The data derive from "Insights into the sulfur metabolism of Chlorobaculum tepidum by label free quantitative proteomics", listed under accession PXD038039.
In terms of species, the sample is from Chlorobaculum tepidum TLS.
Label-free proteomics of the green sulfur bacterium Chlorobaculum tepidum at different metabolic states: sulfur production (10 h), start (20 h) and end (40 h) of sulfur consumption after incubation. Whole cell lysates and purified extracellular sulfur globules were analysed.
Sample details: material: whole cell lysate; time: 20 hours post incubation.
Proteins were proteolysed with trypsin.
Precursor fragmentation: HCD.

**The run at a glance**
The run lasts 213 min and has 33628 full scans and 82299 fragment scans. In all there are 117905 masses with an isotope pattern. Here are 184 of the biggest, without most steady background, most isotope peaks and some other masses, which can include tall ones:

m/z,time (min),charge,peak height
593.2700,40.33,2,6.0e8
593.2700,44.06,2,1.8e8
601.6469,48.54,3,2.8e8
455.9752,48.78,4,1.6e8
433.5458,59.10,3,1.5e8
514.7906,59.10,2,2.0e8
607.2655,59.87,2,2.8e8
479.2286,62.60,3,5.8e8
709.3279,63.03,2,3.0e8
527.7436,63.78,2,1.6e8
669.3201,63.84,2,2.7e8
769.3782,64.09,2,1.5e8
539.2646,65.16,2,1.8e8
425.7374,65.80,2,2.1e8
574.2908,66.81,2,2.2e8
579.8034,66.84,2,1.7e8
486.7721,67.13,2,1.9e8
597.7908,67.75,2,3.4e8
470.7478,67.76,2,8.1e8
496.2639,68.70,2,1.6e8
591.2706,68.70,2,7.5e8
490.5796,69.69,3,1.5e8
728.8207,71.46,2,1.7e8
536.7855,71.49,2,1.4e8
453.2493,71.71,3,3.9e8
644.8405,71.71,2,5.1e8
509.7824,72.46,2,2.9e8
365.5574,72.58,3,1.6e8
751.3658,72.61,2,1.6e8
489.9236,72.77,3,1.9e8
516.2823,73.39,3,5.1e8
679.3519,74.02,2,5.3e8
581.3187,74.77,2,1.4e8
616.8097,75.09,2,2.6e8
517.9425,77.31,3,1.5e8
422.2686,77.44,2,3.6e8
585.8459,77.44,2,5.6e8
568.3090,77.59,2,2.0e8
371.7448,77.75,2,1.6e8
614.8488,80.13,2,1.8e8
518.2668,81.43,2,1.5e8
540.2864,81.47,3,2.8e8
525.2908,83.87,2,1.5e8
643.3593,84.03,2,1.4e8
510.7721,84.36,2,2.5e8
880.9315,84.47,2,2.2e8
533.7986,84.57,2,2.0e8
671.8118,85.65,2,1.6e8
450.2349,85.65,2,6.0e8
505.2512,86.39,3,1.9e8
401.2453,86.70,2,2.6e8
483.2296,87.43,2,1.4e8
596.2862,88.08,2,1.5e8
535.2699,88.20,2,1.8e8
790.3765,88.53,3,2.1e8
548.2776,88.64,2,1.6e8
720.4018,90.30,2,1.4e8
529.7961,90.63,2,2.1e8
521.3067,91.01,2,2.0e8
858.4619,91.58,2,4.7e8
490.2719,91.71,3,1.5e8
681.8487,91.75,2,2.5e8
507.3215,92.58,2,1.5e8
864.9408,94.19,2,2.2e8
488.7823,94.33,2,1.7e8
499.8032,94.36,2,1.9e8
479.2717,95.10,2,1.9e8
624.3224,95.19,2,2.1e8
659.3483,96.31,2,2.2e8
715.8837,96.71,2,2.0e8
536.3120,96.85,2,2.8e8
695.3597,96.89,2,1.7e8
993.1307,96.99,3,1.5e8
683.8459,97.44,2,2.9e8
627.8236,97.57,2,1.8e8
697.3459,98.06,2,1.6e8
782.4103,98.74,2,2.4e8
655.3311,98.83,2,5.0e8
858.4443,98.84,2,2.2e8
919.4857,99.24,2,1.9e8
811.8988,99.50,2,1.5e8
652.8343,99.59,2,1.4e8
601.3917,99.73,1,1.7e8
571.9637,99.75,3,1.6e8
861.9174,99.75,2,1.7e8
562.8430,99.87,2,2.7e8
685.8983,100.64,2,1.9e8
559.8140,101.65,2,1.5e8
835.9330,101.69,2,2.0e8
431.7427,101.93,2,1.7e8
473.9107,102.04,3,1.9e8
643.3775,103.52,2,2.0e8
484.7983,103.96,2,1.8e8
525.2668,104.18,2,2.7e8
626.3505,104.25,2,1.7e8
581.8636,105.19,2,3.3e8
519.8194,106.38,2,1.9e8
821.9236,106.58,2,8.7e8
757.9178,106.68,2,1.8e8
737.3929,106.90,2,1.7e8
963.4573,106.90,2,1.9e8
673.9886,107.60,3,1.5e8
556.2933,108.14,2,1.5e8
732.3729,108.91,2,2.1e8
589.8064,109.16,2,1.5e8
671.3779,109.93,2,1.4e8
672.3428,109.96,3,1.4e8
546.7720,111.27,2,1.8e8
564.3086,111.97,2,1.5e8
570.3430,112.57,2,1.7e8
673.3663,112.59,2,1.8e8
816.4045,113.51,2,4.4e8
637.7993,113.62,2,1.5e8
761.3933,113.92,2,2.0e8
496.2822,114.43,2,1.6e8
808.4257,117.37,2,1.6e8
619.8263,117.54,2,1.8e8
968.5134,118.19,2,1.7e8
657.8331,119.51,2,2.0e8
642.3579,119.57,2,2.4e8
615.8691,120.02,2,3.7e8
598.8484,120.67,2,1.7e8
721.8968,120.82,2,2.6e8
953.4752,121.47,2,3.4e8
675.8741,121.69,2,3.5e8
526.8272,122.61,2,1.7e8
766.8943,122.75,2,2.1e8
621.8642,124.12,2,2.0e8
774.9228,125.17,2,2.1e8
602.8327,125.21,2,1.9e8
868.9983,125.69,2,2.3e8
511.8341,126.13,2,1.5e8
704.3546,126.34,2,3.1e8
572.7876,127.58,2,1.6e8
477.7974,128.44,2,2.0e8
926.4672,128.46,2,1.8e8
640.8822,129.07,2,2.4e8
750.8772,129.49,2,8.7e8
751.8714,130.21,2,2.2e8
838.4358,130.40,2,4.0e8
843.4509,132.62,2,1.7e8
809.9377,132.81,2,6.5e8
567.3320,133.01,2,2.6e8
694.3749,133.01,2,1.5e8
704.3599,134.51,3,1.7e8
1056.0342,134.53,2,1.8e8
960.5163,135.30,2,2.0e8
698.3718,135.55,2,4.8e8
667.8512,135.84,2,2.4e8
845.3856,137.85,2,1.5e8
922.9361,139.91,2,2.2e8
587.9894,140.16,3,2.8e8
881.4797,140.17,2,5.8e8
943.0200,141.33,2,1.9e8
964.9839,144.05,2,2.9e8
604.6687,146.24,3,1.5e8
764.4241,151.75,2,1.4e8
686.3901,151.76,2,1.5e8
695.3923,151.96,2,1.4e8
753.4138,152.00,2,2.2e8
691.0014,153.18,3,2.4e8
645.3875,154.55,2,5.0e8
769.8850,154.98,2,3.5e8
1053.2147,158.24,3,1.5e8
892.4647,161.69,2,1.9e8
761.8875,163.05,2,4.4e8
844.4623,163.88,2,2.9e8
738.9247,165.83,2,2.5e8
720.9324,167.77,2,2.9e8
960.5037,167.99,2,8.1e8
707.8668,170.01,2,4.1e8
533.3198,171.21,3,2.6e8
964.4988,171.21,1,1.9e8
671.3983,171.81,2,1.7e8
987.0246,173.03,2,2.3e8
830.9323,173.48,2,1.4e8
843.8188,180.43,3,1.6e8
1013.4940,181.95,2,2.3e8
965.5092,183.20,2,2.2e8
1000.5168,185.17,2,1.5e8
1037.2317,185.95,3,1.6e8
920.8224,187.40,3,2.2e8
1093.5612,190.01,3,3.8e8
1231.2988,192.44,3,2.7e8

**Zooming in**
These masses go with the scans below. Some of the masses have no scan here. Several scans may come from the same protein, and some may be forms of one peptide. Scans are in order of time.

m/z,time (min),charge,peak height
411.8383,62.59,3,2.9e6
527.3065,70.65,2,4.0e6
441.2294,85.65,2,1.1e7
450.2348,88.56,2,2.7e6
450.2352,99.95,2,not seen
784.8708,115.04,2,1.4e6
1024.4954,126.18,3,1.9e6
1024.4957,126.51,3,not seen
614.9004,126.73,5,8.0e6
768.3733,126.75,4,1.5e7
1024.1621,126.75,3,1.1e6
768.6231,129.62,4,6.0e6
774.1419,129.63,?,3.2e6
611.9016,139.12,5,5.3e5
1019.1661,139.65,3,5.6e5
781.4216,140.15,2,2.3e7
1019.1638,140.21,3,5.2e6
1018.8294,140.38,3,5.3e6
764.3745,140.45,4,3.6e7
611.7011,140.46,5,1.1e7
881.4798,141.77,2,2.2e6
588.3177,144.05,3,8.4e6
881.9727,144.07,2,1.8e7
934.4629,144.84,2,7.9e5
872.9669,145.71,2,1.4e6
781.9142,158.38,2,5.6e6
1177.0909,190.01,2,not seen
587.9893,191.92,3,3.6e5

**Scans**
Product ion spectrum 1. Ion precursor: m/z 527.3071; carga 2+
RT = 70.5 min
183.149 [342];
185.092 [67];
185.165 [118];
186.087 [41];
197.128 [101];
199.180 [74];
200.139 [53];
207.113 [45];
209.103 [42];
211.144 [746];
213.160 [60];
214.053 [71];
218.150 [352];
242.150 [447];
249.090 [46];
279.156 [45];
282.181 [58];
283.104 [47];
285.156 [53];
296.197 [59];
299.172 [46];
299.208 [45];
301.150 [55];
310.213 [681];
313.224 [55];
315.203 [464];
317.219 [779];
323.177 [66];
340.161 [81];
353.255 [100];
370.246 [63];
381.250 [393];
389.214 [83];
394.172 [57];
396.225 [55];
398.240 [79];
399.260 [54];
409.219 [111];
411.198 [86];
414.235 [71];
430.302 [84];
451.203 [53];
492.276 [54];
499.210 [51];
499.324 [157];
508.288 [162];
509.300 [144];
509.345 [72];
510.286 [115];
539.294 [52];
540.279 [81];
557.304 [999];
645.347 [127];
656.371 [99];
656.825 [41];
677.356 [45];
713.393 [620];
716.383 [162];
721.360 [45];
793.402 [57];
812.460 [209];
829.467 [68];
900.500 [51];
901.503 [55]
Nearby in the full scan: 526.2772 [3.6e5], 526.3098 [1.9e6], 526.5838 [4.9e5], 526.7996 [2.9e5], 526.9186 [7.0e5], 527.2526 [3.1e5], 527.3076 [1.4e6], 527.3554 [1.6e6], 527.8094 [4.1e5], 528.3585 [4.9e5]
Proposed sequence: GALVGVPAGNAK (firm, 99%)
From: Uncharacterized protein (CT1804, Q8KBI3)
Assigned peaks:
* 200.139 = y2-H2O
* 218.150 = y2
* 242.150 = b3
* 279.156 = y6^2
* 340.161 = int(PAGN)
* 370.246 = a5
* 389.214 = y4
* 398.240 = b5
* 411.198 = int(PAGNA)
* 540.279 = y6-NH3
* 557.304 = y6
* 656.371 = y7
* 713.393 = y8
* 812.460 = y9

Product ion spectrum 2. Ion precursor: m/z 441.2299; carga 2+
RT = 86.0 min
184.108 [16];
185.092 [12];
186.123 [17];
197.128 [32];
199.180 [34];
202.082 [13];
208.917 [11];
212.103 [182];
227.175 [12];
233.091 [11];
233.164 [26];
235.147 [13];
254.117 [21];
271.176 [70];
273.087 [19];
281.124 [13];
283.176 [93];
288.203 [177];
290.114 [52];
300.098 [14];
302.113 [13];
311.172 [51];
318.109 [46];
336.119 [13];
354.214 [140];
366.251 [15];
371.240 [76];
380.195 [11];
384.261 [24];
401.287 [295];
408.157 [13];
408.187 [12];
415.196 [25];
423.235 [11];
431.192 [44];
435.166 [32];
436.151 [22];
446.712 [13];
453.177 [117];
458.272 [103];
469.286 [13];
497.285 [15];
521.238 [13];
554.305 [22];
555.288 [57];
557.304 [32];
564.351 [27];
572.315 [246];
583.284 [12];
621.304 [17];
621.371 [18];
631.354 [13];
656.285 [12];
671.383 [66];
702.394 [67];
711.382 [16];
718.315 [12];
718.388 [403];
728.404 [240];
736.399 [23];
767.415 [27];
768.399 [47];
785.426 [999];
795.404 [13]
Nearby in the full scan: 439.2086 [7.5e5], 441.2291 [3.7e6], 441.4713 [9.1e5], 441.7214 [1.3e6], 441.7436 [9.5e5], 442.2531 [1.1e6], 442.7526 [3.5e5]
Proposed sequence: YD[Dehydrated]GYLLR (good, 90%)
From: Uncharacterized protein (CT1804, Q8KBI3)
Assigned peaks:
* 233.091 = a2
* 271.176 = y2-NH3
* 288.203 = y2
* 290.114 = a3
* 300.098 = b3-H2O
* 318.109 = b3
* 384.261 = y3-NH3
* 401.287 = y3
* 431.192 = int(D[Dehydrated]GYL)
* 564.351 = y4
* 621.371 = y5
* 718.388 = y6

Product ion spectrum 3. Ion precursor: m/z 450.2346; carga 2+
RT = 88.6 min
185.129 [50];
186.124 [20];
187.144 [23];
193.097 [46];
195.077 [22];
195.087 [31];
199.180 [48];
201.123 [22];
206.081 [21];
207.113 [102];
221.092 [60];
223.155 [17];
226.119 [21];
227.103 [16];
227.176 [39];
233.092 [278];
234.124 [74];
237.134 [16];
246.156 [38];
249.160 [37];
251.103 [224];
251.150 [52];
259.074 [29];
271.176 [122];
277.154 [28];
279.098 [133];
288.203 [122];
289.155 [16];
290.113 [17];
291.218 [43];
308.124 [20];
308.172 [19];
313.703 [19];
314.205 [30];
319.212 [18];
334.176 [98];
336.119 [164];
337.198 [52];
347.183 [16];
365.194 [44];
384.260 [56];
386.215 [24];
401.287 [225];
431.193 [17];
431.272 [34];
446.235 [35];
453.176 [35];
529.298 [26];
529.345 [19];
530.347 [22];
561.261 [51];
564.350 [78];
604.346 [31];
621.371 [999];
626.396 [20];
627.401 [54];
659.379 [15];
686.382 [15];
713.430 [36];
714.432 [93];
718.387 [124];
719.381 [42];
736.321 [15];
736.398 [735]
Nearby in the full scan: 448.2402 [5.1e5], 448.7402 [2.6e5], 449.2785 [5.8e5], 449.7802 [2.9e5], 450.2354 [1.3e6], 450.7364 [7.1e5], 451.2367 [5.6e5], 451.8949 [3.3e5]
Compared with scan 2, the neutral mass is about 18.01 Da heavier. Shared peaks include that scan's y2, y3, y4 and y5. Moved by the same mass: that scan's b3 to 336.119, y6 to 736.398.
Proposed sequence: YDGYLLR (firm, 99%)
From: Uncharacterized protein (CT1804, Q8KBI3)
Assigned peaks:
* 193.097 = int(GY-CO)
* 199.180 = int(LL-CO)
* 221.092 = int(GY)
* 227.176 = int(LL)
* 249.160 = int(YL-CO)
* 251.103 = a2
* 271.176 = y2-NH3
* 277.154 = int(YL)
* 279.098 = b2
* 288.203 = y2
* 308.124 = a3
* 334.176 = int(GYL)
* 336.119 = b3
* 384.260 = y3-NH3
* 401.287 = y3
* 564.350 = y4
* 604.346 = y5-NH3
* 621.371 = y5
* 718.387 = y6-H2O
* 736.398 = y6

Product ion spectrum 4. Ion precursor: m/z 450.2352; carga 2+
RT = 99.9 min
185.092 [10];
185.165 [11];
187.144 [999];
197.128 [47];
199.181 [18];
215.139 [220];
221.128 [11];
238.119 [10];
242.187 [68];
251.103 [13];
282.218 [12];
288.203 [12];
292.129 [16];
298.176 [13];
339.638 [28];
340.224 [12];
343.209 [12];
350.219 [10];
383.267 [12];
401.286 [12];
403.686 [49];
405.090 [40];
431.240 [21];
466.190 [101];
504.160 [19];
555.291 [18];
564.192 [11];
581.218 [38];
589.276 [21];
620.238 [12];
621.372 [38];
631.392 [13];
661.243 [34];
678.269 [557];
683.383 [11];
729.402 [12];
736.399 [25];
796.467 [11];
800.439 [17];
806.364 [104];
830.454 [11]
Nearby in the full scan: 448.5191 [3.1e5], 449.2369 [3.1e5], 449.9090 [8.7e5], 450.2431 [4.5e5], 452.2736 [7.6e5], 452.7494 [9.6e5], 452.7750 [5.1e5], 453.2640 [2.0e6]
The same precursor as scan 3, but 11 min later. The peaks in common include scan 3's y2, y3, y5 and y6.
Proposed sequence: YDGYLLR (good, 90%)
From: Uncharacterized protein (CT1804, Q8KBI3)
Assigned peaks:
* 251.103 = a2
* 288.203 = y2
* 401.286 = y3
* 621.372 = y5
* 736.399 = y6

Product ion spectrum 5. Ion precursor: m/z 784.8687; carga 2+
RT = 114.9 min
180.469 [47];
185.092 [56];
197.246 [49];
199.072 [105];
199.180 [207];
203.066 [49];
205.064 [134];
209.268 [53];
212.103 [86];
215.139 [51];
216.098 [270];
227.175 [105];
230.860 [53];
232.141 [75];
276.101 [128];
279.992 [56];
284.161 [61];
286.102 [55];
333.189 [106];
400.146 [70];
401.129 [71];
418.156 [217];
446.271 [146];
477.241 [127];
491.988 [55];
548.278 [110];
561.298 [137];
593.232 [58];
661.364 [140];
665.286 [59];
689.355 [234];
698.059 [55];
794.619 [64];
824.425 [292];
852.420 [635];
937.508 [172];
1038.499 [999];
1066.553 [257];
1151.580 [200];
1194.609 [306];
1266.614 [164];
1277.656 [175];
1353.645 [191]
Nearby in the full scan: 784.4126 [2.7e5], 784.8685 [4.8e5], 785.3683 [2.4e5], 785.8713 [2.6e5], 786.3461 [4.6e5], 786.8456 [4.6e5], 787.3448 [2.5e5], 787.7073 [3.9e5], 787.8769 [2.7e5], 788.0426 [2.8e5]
Proposed sequence: TNSDIWYQDITGR (firm, 99%)
From: Uncharacterized protein (CT1804, Q8KBI3)
Assigned peaks:
* 199.072 = b2-NH3
* 203.066 = int(SD)
* 215.139 = int(IT)
* 216.098 = b2
* 232.141 = y2
* 286.102 = b3-NH3
* 333.189 = y3
* 400.146 = b4-H2O
* 401.129 = b4-NH3
* 418.156 = b4
* 446.271 = y4
* 561.298 = y5
* 593.232 = int(WYQD)
* 689.355 = y6
* 852.420 = y7
* 1038.499 = y8
* 1151.580 = y9
* 1266.614 = y10
* 1353.645 = y11

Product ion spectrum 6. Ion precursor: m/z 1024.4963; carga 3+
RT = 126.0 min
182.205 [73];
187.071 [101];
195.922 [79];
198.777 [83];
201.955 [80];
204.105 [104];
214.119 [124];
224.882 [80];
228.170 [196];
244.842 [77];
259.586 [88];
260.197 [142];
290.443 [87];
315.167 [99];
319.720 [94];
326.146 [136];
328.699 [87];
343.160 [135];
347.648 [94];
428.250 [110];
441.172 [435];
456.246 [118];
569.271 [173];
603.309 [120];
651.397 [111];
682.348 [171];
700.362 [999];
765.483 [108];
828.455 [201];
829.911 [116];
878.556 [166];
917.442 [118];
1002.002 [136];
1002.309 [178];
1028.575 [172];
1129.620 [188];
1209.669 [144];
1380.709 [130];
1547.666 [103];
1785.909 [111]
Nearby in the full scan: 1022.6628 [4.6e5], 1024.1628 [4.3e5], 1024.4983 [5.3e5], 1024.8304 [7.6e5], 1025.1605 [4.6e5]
Proposed sequence: VKGEIGNFM[Oxidation]AWYDYNHTTVKPGGNDIK selected as M+1 (fair, 75%); VKGEIGNFMAW[Oxidation]YDYNHTTVKPGGNDIK selected as M+1 (speculative, 15%)
Same sequence; the site is what is uncertain.
From: Uncharacterized protein (CT1804, Q8KBI3)
Assigned peaks (first sequence):
* 187.071 = int(GE)
* 228.170 = b2
* 260.197 = y2
* 315.167 = int(KGE)
* 326.146 = int(PGGN)
* 343.160 = int(NDI)
* 428.250 = int(KGEI)
* 441.172 = int(PGGND)
* 603.309 = y6
* 682.348 = y7-H2O
* 700.362 = y7
* 828.455 = y8
* 829.911 = y15^2
* 1028.575 = y10
* 1129.620 = y11
* 1380.709 = y13

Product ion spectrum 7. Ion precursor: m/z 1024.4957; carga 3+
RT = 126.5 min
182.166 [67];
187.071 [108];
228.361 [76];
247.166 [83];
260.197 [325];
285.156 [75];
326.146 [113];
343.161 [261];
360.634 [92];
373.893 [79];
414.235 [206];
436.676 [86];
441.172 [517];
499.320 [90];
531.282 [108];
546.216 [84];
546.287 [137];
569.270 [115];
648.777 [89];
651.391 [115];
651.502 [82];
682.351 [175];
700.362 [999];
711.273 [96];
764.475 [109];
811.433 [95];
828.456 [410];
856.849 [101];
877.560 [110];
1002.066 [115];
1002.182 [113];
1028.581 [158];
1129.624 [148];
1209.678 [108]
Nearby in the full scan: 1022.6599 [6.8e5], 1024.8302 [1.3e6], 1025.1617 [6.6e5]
Proposed sequence: VKGEIGNFM[Oxidation]AWYDYNHTTVKPGGNDIK selected as M+1 (fair, 70%); VKGEIGNFMAW[Oxidation]YDYNHTTVKPGGNDIK selected as M+1 (speculative, 15%)
Same sequence; the site is what is uncertain.
From: Uncharacterized protein (CT1804, Q8KBI3)
Assigned peaks (first sequence):
* 187.071 = int(GE)
* 260.197 = y2
* 285.156 = int(IGN)
* 326.146 = int(PGGN)
* 343.161 = int(NDI)
* 414.235 = b4
* 441.172 = int(PGGND)
* 546.287 = y5
* 682.351 = y7-H2O
* 700.362 = y7
* 811.433 = y8-NH3
* 828.456 = y8
* 1028.581 = y10
* 1129.624 = y11

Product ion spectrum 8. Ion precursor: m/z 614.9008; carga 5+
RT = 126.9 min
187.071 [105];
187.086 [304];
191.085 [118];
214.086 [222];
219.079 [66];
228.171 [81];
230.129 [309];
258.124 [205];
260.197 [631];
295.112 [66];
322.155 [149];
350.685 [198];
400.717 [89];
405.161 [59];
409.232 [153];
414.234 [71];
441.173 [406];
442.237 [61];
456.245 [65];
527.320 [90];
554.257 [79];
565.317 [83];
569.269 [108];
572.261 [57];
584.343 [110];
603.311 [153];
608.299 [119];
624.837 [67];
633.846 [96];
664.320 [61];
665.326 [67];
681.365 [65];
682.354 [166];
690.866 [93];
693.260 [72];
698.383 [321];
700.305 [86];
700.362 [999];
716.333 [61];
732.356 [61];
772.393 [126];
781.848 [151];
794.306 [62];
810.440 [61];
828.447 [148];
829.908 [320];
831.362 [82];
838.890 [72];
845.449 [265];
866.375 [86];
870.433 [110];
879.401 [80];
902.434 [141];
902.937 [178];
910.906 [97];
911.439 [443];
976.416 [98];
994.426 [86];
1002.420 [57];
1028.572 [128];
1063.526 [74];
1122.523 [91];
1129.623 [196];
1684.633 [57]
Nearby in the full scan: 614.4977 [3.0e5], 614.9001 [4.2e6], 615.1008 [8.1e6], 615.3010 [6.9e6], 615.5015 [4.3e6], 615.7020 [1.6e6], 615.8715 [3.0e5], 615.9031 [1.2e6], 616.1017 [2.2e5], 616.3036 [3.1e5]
Proposed sequence: VKGEIGNFM[Oxidation]AWYDYNHTTVKPGGNDIK (firm, 99%)
From: Uncharacterized protein (CT1804, Q8KBI3)
Assigned peaks:
* 187.071 = int(GE)
* 191.085 = int(M[Oxidation]A-CO)
* 219.079 = int(M[Oxidation]A)
* 228.171 = b2
* 230.129 = int(AW-CO)
* 258.124 = int(AW)
* 260.197 = y2
* 295.112 = int(FM[Oxidation])
* 350.685 = y7^2
* 405.161 = int(M[Oxidation]AW)
* 414.234 = b4
* 441.173 = int(PGGND)
* 527.320 = b5
* 554.257 = int(PGGNDI)
* 565.317 = y11^2
* 584.343 = b6
* 603.311 = y6
* 624.837 = y12-H2O^2
* 633.846 = y12^2
* 681.365 = b7-NH3
* 682.354 = y7-H2O
* 690.866 = y13^2
* 698.383 = b7
* 700.362 = y7
* 772.393 = y14^2
* 810.440 = y8-H2O
* 828.447 = y8
* 829.908 = y15^2
* 845.449 = b8
* 902.434 = y16-H2O^2
* 902.937 = y16-NH3^2
* 911.439 = y16^2
* 1028.572 = y10
* 1063.526 = b10
* 1129.623 = y11

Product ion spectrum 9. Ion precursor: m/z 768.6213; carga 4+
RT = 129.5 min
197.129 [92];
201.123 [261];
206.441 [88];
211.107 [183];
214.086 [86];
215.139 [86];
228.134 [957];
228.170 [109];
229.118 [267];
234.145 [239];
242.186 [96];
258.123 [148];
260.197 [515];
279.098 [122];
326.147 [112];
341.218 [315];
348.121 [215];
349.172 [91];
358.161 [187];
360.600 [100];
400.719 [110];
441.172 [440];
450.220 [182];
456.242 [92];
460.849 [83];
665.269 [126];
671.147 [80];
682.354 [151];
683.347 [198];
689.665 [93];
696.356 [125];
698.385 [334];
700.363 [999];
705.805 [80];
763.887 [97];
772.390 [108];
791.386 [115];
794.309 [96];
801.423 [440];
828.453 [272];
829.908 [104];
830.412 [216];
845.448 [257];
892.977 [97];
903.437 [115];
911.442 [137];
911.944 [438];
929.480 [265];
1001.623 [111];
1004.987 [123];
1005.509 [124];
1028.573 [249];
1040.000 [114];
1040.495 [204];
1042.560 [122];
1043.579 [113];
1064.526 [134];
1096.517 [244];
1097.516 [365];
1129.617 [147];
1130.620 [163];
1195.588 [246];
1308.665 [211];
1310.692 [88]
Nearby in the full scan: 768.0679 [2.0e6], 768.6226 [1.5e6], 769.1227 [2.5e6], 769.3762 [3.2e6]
Proposed sequence: VKGEIGNFM[Oxidation]AWYDYNHTTVKPGGNDIK selected as M+1 (fair, 65%); VKGEIGNFM[Oxidation]AWYDYN[Deamidated]HTTVKPGGNDIK (speculative, 10%)
Deamidation and a 13C precursor both add about 1 Da.
From: Uncharacterized protein (CT1804, Q8KBI3), if the peptide is right
Assigned peaks (first sequence):
* 228.170 = b2
* 242.186 = y2-H2O
* 260.197 = y2
* 326.147 = int(PGGN)
* 441.172 = int(PGGND)
* 682.354 = y7-H2O
* 698.385 = b7
* 700.363 = y7
* 763.887 = y14-NH3^2
* 772.390 = y14^2
* 828.453 = y8
* 829.908 = y15^2
* 830.412 = y15^2 M+1
* 845.448 = b8
* 911.442 = y16^2
* 911.944 = y16^2 M+1
* 1028.573 = y10
* 1040.000 = y18^2
* 1040.495 = y18^2 M+1
* 1129.617 = y11
* 1130.620 = y11 M+1

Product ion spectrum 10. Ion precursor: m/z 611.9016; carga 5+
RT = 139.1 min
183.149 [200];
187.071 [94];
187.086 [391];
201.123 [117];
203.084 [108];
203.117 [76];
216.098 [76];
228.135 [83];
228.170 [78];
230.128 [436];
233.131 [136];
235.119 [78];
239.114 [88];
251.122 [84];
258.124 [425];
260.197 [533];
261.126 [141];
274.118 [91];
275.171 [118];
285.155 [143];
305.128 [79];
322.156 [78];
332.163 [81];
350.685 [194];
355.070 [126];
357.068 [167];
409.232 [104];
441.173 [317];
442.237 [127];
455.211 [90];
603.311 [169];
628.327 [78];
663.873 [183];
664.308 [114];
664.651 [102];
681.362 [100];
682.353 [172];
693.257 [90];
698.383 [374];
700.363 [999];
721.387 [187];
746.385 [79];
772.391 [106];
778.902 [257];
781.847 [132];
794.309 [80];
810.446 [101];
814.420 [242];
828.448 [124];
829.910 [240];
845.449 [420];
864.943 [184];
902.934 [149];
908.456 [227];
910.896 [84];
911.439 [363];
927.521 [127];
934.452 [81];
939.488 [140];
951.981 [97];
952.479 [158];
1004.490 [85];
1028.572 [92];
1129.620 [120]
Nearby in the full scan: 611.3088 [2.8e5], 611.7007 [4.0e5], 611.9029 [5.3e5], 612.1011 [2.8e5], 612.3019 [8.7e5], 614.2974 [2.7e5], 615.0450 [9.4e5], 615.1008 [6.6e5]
Proposed sequence: VKGEIGNFMAWYDYNHTTVKPGGNDIK selected as M+1 (firm, 99%)
From: Uncharacterized protein (CT1804, Q8KBI3)
Assigned peaks:
* 187.071 = int(GE)
* 201.123 = int(TV)
* 203.084 = int(MA)
* 228.170 = b2
* 230.128 = int(AW-CO)
* 239.114 = int(HT)
* 258.124 = int(AW)
* 260.197 = y2
* 285.155 = int(IGN)
* 350.685 = y7^2
* 441.173 = int(PGGND)
* 603.311 = y6
* 681.362 = b7-NH3
* 682.353 = y7-H2O
* 698.383 = b7
* 700.363 = y7
* 772.391 = y14^2
* 810.446 = y8-H2O
* 828.448 = y8
* 829.910 = y15^2
* 845.449 = b8
* 902.934 = y16-NH3^2
* 911.439 = y16^2
* 927.521 = y9
* 1004.490 = y17^2
* 1028.572 = y10
* 1129.620 = y11

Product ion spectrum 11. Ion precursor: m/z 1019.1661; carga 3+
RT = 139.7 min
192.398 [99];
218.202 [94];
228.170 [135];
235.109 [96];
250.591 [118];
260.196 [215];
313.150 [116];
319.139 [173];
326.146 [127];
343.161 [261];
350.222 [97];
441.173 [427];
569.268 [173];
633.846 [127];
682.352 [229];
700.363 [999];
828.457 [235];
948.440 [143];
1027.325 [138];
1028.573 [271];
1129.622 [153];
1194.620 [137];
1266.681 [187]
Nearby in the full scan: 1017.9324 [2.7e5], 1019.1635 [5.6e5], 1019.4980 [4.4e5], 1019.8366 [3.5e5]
Proposed sequence: VKGEIGNFMAWYDYNHTTVKPGGNDIK selected as M+1 (good, 85%)
From: Uncharacterized protein (CT1804, Q8KBI3)
Assigned peaks:
* 228.170 = b2
* 260.196 = y2
* 319.139 = int(GNF)
* 326.146 = int(PGGN)
* 343.161 = int(NDI)
* 441.173 = int(PGGND)
* 633.846 = y12^2
* 682.352 = y7-H2O
* 700.363 = y7
* 828.457 = y8
* 1028.573 = y10
* 1129.622 = y11
* 1266.681 = y12

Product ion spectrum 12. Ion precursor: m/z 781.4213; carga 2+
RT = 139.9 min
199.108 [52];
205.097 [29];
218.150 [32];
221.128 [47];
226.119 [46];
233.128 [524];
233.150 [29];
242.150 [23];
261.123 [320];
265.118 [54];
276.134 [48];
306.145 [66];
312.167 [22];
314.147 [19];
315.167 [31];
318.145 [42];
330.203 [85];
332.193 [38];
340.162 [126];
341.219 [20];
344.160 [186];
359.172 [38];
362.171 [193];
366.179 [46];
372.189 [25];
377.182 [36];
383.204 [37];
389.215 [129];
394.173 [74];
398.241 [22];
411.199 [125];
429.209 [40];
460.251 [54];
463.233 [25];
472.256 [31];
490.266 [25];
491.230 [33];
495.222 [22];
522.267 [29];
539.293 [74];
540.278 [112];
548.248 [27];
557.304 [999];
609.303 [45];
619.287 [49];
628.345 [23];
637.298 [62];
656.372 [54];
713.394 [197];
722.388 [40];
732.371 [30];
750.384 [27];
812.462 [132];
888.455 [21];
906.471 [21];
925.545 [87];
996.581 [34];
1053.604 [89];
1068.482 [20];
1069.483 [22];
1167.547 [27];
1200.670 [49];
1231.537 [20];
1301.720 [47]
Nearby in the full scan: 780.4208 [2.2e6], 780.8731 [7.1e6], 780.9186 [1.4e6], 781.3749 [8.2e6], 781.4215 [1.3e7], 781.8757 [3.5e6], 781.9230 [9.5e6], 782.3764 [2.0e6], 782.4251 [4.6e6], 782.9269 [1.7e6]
Relative to scan 1, this peptide measures about 508.23 Da heavier. Shared peaks include that scan's y2, y4, y6, y7, y8 and y9. Shifted by that mass: scan 1's b3 to 750.384 (b7 here), b5 to 906.471 (b9 here).
Proposed sequence: PYTFGALVGVPAGNAK (firm, 99%)
From: Uncharacterized protein (CT1804, Q8KBI3)
Assigned peaks:
* 205.097 = int(FG)
* 218.150 = y2
* 226.119 = int(PAG)
* 233.128 = a2
* 242.150 = int(GAL)
* 261.123 = b2
* 265.118 = int(YT)
* 276.134 = int(FGA)
* 306.145 = int(TFG)
* 314.147 = int(AGNA)
* 315.167 = y3-NH3
* 332.193 = y3
* 340.162 = int(PAGN)
* 341.219 = int(GALV)
* 344.160 = b3-H2O
* 362.171 = b3
* 372.189 = y4-NH3
* 377.182 = int(TFGA)
* 389.215 = y4
* 411.199 = int(PAGNA)
* 460.251 = y5
* 491.230 = b4-H2O
* 540.278 = y6-NH3
* 548.248 = b5-H2O
* 557.304 = y6
* 609.303 = a6
* 619.287 = b6-H2O
* 637.298 = b6
* 656.372 = y7
* 713.394 = y8
* 722.388 = a7
* 732.371 = b7-H2O
* 750.384 = b7
* 812.462 = y9
* 888.455 = b9-H2O
* 906.471 = b9
* 925.545 = y10
* 996.581 = y11
* 1053.604 = y12
* 1200.670 = y13
* 1301.720 = y14

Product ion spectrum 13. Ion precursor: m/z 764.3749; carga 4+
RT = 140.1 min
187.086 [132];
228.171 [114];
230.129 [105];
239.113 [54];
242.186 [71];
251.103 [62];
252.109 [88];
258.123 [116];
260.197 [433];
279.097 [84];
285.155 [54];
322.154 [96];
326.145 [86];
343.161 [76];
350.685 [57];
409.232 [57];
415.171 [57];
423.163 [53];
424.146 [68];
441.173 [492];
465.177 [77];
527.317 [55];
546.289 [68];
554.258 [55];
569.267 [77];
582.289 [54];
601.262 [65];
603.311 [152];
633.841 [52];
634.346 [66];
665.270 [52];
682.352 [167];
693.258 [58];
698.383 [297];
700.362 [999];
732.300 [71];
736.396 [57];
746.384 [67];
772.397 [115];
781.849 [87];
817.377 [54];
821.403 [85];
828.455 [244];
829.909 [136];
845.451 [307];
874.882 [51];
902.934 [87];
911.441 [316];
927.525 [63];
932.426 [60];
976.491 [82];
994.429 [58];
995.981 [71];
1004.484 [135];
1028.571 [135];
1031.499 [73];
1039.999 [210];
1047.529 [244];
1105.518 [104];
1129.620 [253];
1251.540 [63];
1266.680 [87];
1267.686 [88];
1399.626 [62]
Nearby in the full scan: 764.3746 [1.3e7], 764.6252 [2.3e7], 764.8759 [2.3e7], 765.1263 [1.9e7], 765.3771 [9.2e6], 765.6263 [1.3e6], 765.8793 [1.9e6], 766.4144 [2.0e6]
Against scan 8, the neutral mass is about 16.00 Da lighter. The peaks in common include that scan's y7^2, y8, y10, y11, y12^2, y14^2, y15^2 and y16^2. Moved by the same mass: that scan's b10 to 1047.529.
Proposed sequence: VKGEIGNFMAWYDYNHTTVKPGGNDIK (firm, 99%)
From: Uncharacterized protein (CT1804, Q8KBI3)
Assigned peaks:
* 228.171 = b2
* 230.129 = int(AW-CO)
* 239.113 = int(HT)
* 242.186 = y2-H2O
* 251.103 = int(YD-CO)
* 252.109 = int(NH)
* 258.123 = int(AW)
* 260.197 = y2
* 279.097 = int(YD)
* 285.155 = int(IGN)
* 326.145 = int(PGGN)
* 343.161 = int(NDI)
* 350.685 = y7^2
* 415.171 = int(YNH)
* 441.173 = int(PGGND)
* 465.177 = int(WYD)
* 527.317 = b5
* 546.289 = y5
* 554.258 = int(PGGNDI)
* 603.311 = y6
* 633.841 = y12^2
* 634.346 = y12^2 M+1
* 682.352 = y7-H2O
* 698.383 = b7
* 700.362 = y7
* 772.397 = y14^2
* 821.403 = y15-NH3^2
* 828.455 = y8
* 829.909 = y15^2
* 845.451 = b8
* 902.934 = y16-NH3^2
* 911.441 = y16^2
* 927.525 = y9
* 932.426 = b25^3
* 976.491 = b9
* 1004.484 = y17^2
* 1028.571 = y10
* 1039.999 = y18^2
* 1047.529 = b10
* 1105.518 = y19^2
* 1129.620 = y11
* 1266.680 = y12
* 1267.686 = y12 M+1

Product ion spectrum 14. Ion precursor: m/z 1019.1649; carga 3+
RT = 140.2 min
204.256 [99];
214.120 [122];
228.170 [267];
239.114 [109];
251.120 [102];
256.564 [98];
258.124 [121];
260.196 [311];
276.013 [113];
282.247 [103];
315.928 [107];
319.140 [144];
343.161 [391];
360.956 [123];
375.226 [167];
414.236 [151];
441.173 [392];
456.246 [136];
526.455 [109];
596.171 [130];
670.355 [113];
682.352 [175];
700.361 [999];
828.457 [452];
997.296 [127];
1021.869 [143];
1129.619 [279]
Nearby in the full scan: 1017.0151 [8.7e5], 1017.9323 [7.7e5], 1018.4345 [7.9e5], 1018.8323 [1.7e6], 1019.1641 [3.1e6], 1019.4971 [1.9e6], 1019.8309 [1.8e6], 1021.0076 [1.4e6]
Proposed sequence: VKGEIGNFMAWYDYNHTTVKPGGNDIK selected as M+1 (good, 85%)
From: Uncharacterized protein (CT1804, Q8KBI3)
Assigned peaks:
* 228.170 = b2
* 239.114 = int(HT)
* 258.124 = int(AW)
* 260.196 = y2
* 319.140 = int(GNF)
* 343.161 = int(NDI)
* 375.226 = y3
* 414.236 = b4
* 441.173 = int(PGGND)
* 682.352 = y7-H2O
* 700.361 = y7
* 828.457 = y8
* 1129.619 = y11

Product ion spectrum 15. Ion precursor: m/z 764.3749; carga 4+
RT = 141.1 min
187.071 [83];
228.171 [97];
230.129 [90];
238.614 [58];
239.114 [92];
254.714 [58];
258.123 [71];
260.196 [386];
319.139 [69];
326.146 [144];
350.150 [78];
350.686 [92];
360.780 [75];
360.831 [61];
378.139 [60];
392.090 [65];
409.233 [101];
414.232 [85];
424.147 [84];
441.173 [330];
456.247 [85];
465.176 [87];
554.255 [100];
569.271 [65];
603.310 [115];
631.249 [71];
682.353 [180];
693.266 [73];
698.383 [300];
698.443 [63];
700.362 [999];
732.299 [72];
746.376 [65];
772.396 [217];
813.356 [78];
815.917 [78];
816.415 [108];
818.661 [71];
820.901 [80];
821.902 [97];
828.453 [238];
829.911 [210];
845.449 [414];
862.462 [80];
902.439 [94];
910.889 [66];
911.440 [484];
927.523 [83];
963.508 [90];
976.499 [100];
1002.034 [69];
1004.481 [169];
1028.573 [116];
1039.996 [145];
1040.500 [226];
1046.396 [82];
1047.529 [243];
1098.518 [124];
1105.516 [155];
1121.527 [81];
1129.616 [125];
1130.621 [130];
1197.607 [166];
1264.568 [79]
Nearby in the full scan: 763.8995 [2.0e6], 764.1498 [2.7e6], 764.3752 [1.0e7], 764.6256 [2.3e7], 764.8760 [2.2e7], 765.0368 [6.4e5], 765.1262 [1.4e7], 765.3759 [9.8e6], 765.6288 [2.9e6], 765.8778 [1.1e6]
Same precursor as scan 13. Shared peaks include scan 13's y10, y11, y14^2, y15^2, y16^2, y17^2, y18^2 and y19^2.
Proposed sequence: VKGEIGNFMAWYDYNHTTVKPGGNDIK (firm, 99%)
From: Uncharacterized protein (CT1804, Q8KBI3)
Assigned peaks:
* 187.071 = int(GE)
* 228.171 = b2
* 230.129 = int(AW-CO)
* 239.114 = int(HT)
* 258.123 = int(AW)
* 260.196 = y2
* 319.139 = int(GNF)
* 326.146 = int(PGGN)
* 350.150 = int(WY)
* 350.686 = y7^2
* 414.232 = b4
* 441.173 = int(PGGND)
* 465.176 = int(WYD)
* 554.255 = int(PGGNDI)
* 603.310 = y6
* 682.353 = y7-H2O
* 698.383 = b7
* 700.362 = y7
* 772.396 = y14^2
* 820.901 = y15-H2O^2
* 828.453 = y8
* 829.911 = y15^2
* 845.449 = b8
* 902.439 = y16-H2O^2
* 911.440 = y16^2
* 927.523 = y9
* 976.499 = b9
* 1004.481 = y17^2
* 1028.573 = y10
* 1039.996 = y18^2
* 1040.500 = y18^2 M+1
* 1047.529 = b10
* 1105.516 = y19^2
* 1129.616 = y11
* 1130.621 = y11 M+1

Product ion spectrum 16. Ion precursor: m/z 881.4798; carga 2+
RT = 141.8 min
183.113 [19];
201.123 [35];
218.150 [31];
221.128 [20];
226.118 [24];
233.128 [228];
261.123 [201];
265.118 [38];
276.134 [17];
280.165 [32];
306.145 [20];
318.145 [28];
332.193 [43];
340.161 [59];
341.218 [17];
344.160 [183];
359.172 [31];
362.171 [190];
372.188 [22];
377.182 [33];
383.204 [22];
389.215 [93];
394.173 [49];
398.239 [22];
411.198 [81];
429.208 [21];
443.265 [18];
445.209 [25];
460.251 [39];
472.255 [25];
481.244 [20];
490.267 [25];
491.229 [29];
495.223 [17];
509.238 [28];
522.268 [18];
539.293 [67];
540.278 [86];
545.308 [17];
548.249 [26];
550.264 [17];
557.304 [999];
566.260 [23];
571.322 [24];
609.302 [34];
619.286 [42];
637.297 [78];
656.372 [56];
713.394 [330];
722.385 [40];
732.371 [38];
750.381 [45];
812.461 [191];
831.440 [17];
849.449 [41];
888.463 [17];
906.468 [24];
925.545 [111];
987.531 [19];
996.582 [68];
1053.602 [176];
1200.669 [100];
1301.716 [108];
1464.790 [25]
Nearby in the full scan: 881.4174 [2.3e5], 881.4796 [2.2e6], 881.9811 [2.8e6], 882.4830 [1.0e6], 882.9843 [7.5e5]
Relative to scan 12, the neutral mass is about 200.12 Da heavier. Shared peaks include that scan's y7, y8, y9, y10, y11, y12, y13 and y14.
Proposed sequence: VTPYTFGALVGVPAGNAK (firm, 99%)
From: Uncharacterized protein (CT1804, Q8KBI3)
Assigned peaks:
* 183.113 = b2-H2O
* 201.123 = b2
* 218.150 = y2
* 226.118 = int(PAG)
* 233.128 = int(PY-CO)
* 261.123 = int(PY)
* 265.118 = int(YT)
* 276.134 = int(FGA)
* 280.165 = b3-H2O
* 306.145 = int(TFG)
* 332.193 = y3
* 340.161 = int(PAGN)
* 341.218 = int(GALV)
* 344.160 = int(TPY-H2O)
* 362.171 = int(TPY)
* 372.188 = y4-NH3
* 377.182 = int(TFGA)
* 389.215 = y4
* 411.198 = int(PAGNA)
* 460.251 = y5
* 509.238 = int(PYTF)
* 540.278 = y6-NH3
* 557.304 = y6
* 566.260 = int(PYTFG)
* 637.297 = int(PYTFGA)
* 656.372 = y7
* 713.394 = y8
* 812.461 = y9
* 925.545 = y10
* 996.582 = y11
* 1053.602 = y12
* 1200.669 = y13
* 1301.716 = y14
* 1464.790 = y15

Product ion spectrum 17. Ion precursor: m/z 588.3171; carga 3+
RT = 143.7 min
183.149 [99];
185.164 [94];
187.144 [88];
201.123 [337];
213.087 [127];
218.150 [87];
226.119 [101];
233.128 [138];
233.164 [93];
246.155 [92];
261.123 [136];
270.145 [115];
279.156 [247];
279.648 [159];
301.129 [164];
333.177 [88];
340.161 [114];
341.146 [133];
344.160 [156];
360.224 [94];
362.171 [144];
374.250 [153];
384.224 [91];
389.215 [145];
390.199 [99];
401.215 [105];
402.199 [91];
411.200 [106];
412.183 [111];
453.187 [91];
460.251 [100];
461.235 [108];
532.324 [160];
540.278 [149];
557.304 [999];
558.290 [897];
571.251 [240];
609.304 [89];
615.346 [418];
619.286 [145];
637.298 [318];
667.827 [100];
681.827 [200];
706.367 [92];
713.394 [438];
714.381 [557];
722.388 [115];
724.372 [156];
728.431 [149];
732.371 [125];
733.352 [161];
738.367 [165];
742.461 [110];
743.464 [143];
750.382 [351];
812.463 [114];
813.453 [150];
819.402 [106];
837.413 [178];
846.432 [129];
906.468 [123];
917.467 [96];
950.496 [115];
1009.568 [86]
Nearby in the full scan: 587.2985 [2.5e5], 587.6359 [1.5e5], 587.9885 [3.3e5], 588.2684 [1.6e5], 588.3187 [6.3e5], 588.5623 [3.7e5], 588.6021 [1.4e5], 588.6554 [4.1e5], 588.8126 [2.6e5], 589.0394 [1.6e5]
Against scan 16, the neutral mass is about 0.98 Da heavier. The peaks in common include scan 16's b2 and y2. Moved by the same mass: scan 16's y3 to 333.177, y4 to 390.199, y6 to 558.290, y8 to 714.381, y9 to 813.453.
Proposed sequence: VTPYTFGALVGVPAGN[Deamidated]AK (good, 95%)
From: Uncharacterized protein (CT1804, Q8KBI3)
Assigned peaks:
* 201.123 = b2
* 218.150 = y2
* 226.119 = int(PAG)
* 279.648 = y6^2
* 333.177 = y3
* 341.146 = int(PAGN[Deamidated])
* 344.160 = int(TPY-H2O)
* 362.171 = int(TPY)
* 390.199 = y4
* 412.183 = int(YTF)
* 461.235 = b4
* 558.290 = y6
* 637.298 = int(PYTFGA)
* 714.381 = y8
* 813.453 = y9
* 819.402 = b8-H2O
* 837.413 = b8
* 950.496 = b9

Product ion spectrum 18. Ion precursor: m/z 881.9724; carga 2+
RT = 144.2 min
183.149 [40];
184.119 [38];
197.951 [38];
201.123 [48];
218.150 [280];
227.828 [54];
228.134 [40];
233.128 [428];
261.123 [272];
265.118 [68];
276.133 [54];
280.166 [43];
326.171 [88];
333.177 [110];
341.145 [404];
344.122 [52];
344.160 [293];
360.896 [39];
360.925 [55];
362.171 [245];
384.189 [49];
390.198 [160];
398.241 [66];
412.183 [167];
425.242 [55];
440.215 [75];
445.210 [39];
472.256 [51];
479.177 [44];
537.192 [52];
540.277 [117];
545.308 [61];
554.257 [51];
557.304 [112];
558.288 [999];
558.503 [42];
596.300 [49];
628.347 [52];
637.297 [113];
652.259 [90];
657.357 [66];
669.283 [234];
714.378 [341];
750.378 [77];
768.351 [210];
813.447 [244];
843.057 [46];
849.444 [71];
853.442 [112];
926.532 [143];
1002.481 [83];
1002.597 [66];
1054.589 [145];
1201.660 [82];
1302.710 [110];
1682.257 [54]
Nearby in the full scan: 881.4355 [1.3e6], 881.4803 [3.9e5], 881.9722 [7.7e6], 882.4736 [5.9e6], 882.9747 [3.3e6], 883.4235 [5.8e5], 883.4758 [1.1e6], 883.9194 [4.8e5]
The same neutral mass as scan 17, in a different charge state. Shared peaks include scan 17's b2, y2, y3, y4, y6, y8 and y9.
Proposed sequence: VTPYTFGALVGVPAGN[Deamidated]AK (firm, 99%)
From: Uncharacterized protein (CT1804, Q8KBI3)
Assigned peaks:
* 201.123 = b2
* 218.150 = y2
* 276.133 = int(FGA)
* 280.166 = b3-H2O
* 333.177 = y3
* 341.145 = int(PAGN[Deamidated])
* 344.160 = int(TPY-H2O)
* 362.171 = int(TPY)
* 390.198 = y4
* 412.183 = int(PAGN[Deamidated]A)
* 558.288 = y6
* 637.297 = int(PYTFGA)
* 657.357 = y7
* 714.378 = y8
* 813.447 = y9
* 926.532 = y10
* 1054.589 = y12
* 1201.660 = y13
* 1302.710 = b13

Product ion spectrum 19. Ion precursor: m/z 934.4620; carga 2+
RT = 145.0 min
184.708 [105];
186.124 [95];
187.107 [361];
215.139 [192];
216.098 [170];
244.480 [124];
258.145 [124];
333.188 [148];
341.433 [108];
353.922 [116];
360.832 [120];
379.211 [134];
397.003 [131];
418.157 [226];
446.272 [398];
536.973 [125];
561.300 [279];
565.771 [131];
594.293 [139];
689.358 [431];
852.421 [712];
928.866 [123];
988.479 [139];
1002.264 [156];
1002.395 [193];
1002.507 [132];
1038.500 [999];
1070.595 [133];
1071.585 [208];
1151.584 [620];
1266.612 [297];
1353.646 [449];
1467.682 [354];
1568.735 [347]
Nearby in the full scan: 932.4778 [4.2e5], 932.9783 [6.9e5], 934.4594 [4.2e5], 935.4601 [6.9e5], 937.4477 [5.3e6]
Against scan 5, this peptide measures about 299.19 Da heavier. Shared peaks include that scan's y4, y5, y6, y7, y8, y9, y10 and y11.
Proposed sequence: SVLTNSDIWYQDITGR (firm, 99%)
From: Uncharacterized protein (CT1804, Q8KBI3)
Assigned peaks:
* 187.107 = b2
* 215.139 = int(LT)
* 216.098 = int(TN)
* 333.188 = y3
* 418.157 = int(TNSD)
* 446.272 = y4
* 561.300 = y5
* 689.358 = y6
* 852.421 = y7
* 1038.500 = y8
* 1151.584 = y9
* 1266.612 = y10
* 1353.646 = y11
* 1467.682 = y12
* 1568.735 = y13

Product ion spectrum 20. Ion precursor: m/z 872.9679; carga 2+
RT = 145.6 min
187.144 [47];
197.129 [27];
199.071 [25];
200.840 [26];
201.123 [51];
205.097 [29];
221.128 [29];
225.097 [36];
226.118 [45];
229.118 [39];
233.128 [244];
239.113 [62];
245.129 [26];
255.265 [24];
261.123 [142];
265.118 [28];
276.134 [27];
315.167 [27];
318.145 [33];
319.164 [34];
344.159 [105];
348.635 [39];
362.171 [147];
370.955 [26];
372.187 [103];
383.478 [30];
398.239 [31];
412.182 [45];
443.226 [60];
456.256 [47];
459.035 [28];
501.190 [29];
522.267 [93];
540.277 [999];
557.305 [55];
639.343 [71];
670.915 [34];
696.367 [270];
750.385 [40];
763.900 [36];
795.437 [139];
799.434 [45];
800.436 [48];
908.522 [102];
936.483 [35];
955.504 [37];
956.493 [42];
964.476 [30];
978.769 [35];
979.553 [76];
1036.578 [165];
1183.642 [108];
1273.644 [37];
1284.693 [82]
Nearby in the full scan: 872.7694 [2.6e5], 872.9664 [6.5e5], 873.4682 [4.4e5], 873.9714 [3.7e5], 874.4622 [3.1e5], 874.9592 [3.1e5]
Against scan 16, this peptide measures about 17.02 Da lighter. The peaks in common include scan 16's b2. Shifted by that mass: scan 16's y3 to 315.167, y4 to 372.187, y5 to 443.226, y6 to 540.277, y7 to 639.343.
Proposed sequence: VTPYTFGALVGVPAGN[Ammonia-loss]AK (fair, 75%)
From: Uncharacterized protein (CT1804, Q8KBI3), if the peptide is right
Assigned peaks:
* 197.129 = int(VP)
* 201.123 = b2
* 205.097 = int(FG)
* 226.118 = int(PAG)
* 233.128 = int(PY-CO)
* 261.123 = int(PY)
* 265.118 = int(YT)
* 276.134 = int(FGA)
* 315.167 = y3
* 344.159 = int(TPY-H2O)
* 362.171 = int(TPY)
* 372.187 = y4
* 443.226 = y5
* 540.277 = y6
* 639.343 = y7
* 696.367 = y8
* 763.900 = y16-H2O^2
* 795.437 = y9
* 908.522 = y10
* 979.553 = y11
* 1036.578 = y12
* 1183.642 = y13
* 1284.693 = y14

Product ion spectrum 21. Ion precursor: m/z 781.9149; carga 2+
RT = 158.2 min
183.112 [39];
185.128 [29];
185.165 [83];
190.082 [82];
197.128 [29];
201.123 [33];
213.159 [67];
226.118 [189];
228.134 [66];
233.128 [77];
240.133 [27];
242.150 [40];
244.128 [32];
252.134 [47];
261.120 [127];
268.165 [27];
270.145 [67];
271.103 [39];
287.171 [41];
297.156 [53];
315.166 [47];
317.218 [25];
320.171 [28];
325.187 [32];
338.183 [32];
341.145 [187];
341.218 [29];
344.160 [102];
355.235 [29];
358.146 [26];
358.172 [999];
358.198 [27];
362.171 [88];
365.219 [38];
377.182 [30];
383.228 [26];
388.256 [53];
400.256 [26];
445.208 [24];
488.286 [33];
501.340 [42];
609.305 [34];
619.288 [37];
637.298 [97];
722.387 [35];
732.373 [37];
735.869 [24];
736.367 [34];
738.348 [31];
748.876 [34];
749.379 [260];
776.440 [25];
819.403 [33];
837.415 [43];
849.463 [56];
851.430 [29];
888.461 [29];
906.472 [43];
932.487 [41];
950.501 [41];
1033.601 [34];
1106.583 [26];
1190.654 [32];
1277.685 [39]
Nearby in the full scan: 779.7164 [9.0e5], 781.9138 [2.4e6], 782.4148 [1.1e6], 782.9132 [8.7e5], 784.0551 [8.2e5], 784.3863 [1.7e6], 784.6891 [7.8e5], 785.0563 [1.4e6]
Against scan 16, the neutral mass is about 199.13 Da lighter. The peaks in common include that scan's b2. Shifted by that mass: scan 16's y4 to 190.082 (y2 here), y5 to 261.120 (y3 here), y6 to 358.172 (y4 here).
Proposed sequence: VTPYTFGALVGVPAGN (good, 90%)
From: Uncharacterized protein (CT1804, Q8KBI3)
Assigned peaks:
* 183.112 = b2-H2O
* 190.082 = y2
* 201.123 = b2
* 226.118 = int(PAG)
* 242.150 = int(GAL)
* 261.120 = y3
* 268.165 = int(VPA)
* 325.187 = int(GVPA)
* 341.145 = y4-NH3
* 341.218 = int(GALV)
* 344.160 = int(TPY-H2O)
* 358.172 = y4
* 362.171 = int(TPY)
* 377.182 = int(TFGA)
* 637.298 = int(PYTFGA)
* 819.403 = b8-H2O
* 837.415 = b8
* 932.487 = b9-H2O
* 950.501 = b9
* 1106.583 = b11

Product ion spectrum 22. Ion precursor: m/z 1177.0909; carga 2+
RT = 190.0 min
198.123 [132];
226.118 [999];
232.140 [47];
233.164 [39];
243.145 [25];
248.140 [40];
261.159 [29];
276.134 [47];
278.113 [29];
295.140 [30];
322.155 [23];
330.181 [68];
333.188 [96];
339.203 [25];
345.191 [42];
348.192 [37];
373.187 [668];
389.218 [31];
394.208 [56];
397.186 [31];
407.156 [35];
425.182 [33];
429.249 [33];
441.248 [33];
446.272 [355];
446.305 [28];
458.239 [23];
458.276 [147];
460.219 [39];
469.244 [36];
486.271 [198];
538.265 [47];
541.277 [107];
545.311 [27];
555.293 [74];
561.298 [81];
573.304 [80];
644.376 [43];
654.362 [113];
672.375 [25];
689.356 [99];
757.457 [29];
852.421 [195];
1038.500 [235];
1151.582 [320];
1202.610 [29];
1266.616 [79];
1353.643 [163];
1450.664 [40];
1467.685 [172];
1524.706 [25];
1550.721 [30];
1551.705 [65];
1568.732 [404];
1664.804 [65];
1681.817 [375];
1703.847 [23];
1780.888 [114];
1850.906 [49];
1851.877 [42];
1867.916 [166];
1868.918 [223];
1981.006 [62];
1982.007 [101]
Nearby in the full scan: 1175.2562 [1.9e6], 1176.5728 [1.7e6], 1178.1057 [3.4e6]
Compared with scan 19, this peptide measures about 485.26 Da heavier. The peaks in common include that scan's y6, y7, y8, y9, y10, y11, y12 and y13. Shifted by that mass: that scan's b2 to 672.375 (b6 here).
Proposed sequence: PQFLSVLTNSDIWYQDITGR (firm, 99%)
From: Uncharacterized protein (CT1804, Q8KBI3)
Assigned peaks:
* 198.123 = a2
* 226.118 = b2
* 232.140 = y2
* 233.164 = int(FL-CO)
* 248.140 = int(QF-CO)
* 261.159 = int(FL)
* 276.134 = int(QF)
* 330.181 = int(FLS-H2O)
* 333.188 = y3
* 345.191 = a3
* 348.192 = int(FLS)
* 373.187 = b3
* 389.218 = int(QFL)
* 407.156 = int(YQD)
* 429.249 = y4-NH3
* 446.272 = y4
* 458.276 = a4
* 469.244 = b4-NH3
* 486.271 = b4
* 545.311 = a5
* 555.293 = b5-H2O
* 561.298 = y5
* 573.304 = b5
* 644.376 = a6
* 654.362 = b6-H2O
* 672.375 = b6
* 689.356 = y6
* 852.421 = y7
* 1038.500 = y8
* 1151.582 = y9
* 1202.610 = b11
* 1266.616 = y10
* 1353.643 = y11
* 1450.664 = y12-NH3
* 1467.685 = y12
* 1550.721 = y13-H2O
* 1551.705 = y13-NH3
* 1568.732 = y13
* 1681.817 = y14
* 1780.888 = y15
* 1850.906 = y16-NH3
* 1867.916 = y16
* 1868.918 = y16 M+1
* 1981.006 = y17
* 1982.007 = y17 M+1

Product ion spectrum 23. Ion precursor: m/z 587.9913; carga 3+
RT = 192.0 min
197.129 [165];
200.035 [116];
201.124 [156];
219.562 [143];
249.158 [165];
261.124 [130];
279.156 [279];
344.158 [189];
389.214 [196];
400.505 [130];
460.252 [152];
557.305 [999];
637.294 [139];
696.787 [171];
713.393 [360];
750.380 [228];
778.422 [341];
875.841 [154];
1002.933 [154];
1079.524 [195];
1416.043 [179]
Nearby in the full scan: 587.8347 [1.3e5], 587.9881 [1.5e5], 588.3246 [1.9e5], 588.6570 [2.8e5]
Same neutral mass as scan 16, at another charge, but 50 min later. Recurring here: that scan's b2, y4, y5, y6 and y8.
Proposed sequence: VTPYTFGALVGVPAGNAK (good, 90%)
From: Uncharacterized protein (CT1804, Q8KBI3)
Assigned peaks:
* 197.129 = int(VP)
* 201.124 = b2
* 261.124 = int(PY)
* 279.156 = y6^2
* 389.214 = y4
* 460.252 = y5
* 557.305 = y6
* 637.294 = int(PYTFGA)
* 713.393 = y8

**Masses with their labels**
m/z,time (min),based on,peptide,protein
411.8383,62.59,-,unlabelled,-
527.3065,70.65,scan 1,GALVGVPAGNAK,Uncharacterized protein (Q8KBI3)
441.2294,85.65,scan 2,YD[Dehydrated]GYLLR,Uncharacterized protein (Q8KBI3)
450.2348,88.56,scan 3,YDGYLLR,Uncharacterized protein (Q8KBI3)
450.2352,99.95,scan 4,YDGYLLR,Uncharacterized protein (Q8KBI3)
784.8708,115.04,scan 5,TNSDIWYQDITGR,Uncharacterized protein (Q8KBI3)
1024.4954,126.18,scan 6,VKGEIGNFM[Oxidation]AWYDYNHTTVKPGGNDIK selected as M+1 (site uncertain),Uncharacterized protein (Q8KBI3)
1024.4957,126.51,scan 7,VKGEIGNFM[Oxidation]AWYDYNHTTVKPGGNDIK selected as M+1 (site uncertain),Uncharacterized protein (Q8KBI3)
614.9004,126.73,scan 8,VKGEIGNFM[Oxidation]AWYDYNHTTVKPGGNDIK,Uncharacterized protein (Q8KBI3)
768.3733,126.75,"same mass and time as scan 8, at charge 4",VKGEIGNFM[Oxidation]AWYDYNHTTVKPGGNDIK,Uncharacterized protein (Q8KBI3)
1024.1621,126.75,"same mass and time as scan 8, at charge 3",VKGEIGNFM[Oxidation]AWYDYNHTTVKPGGNDIK,Uncharacterized protein (Q8KBI3)
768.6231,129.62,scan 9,VKGEIGNFM[Oxidation]AWYDYNHTTVKPGGNDIK selected as M+1 (uncertain),"Uncharacterized protein (Q8KBI3), if the peptide is right"
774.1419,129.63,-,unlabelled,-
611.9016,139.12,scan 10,VKGEIGNFMAWYDYNHTTVKPGGNDIK selected as M+1,Uncharacterized protein (Q8KBI3)
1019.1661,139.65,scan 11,VKGEIGNFMAWYDYNHTTVKPGGNDIK selected as M+1,Uncharacterized protein (Q8KBI3)
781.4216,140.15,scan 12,PYTFGALVGVPAGNAK,Uncharacterized protein (Q8KBI3)
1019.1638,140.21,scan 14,VKGEIGNFMAWYDYNHTTVKPGGNDIK selected as M+1,Uncharacterized protein (Q8KBI3)
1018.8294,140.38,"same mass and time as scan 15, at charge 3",VKGEIGNFMAWYDYNHTTVKPGGNDIK,Uncharacterized protein (Q8KBI3)
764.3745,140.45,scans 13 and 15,VKGEIGNFMAWYDYNHTTVKPGGNDIK,Uncharacterized protein (Q8KBI3)
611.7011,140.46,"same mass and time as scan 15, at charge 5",VKGEIGNFMAWYDYNHTTVKPGGNDIK,Uncharacterized protein (Q8KBI3)
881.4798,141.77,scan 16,VTPYTFGALVGVPAGNAK,Uncharacterized protein (Q8KBI3)
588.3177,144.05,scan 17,VTPYTFGALVGVPAGN[Deamidated]AK,Uncharacterized protein (Q8KBI3)
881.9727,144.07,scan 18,VTPYTFGALVGVPAGN[Deamidated]AK,Uncharacterized protein (Q8KBI3)
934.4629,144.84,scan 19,SVLTNSDIWYQDITGR,Uncharacterized protein (Q8KBI3)
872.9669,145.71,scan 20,VTPYTFGALVGVPAGN[Ammonia-loss]AK (uncertain),"Uncharacterized protein (Q8KBI3), if the peptide is right"
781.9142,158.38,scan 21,VTPYTFGALVGVPAGN,Uncharacterized protein (Q8KBI3)
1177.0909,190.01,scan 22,PQFLSVLTNSDIWYQDITGR,Uncharacterized protein (Q8KBI3)
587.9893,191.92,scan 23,VTPYTFGALVGVPAGNAK,Uncharacterized protein (Q8KBI3)

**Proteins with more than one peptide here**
- Scans 1, 2, 3, 4, 5, 6, 7, 8, 10, 11, 12, 13, 14, 15, 16, 17, 18, 19, 21, 22 and 23: 9 peptides of Uncharacterized protein (CT1804, Q8KBI3). These scans cover residues 229-248, 256-273 and 296-329 of its 386 residues. Scans 9 and 20 may belong here too.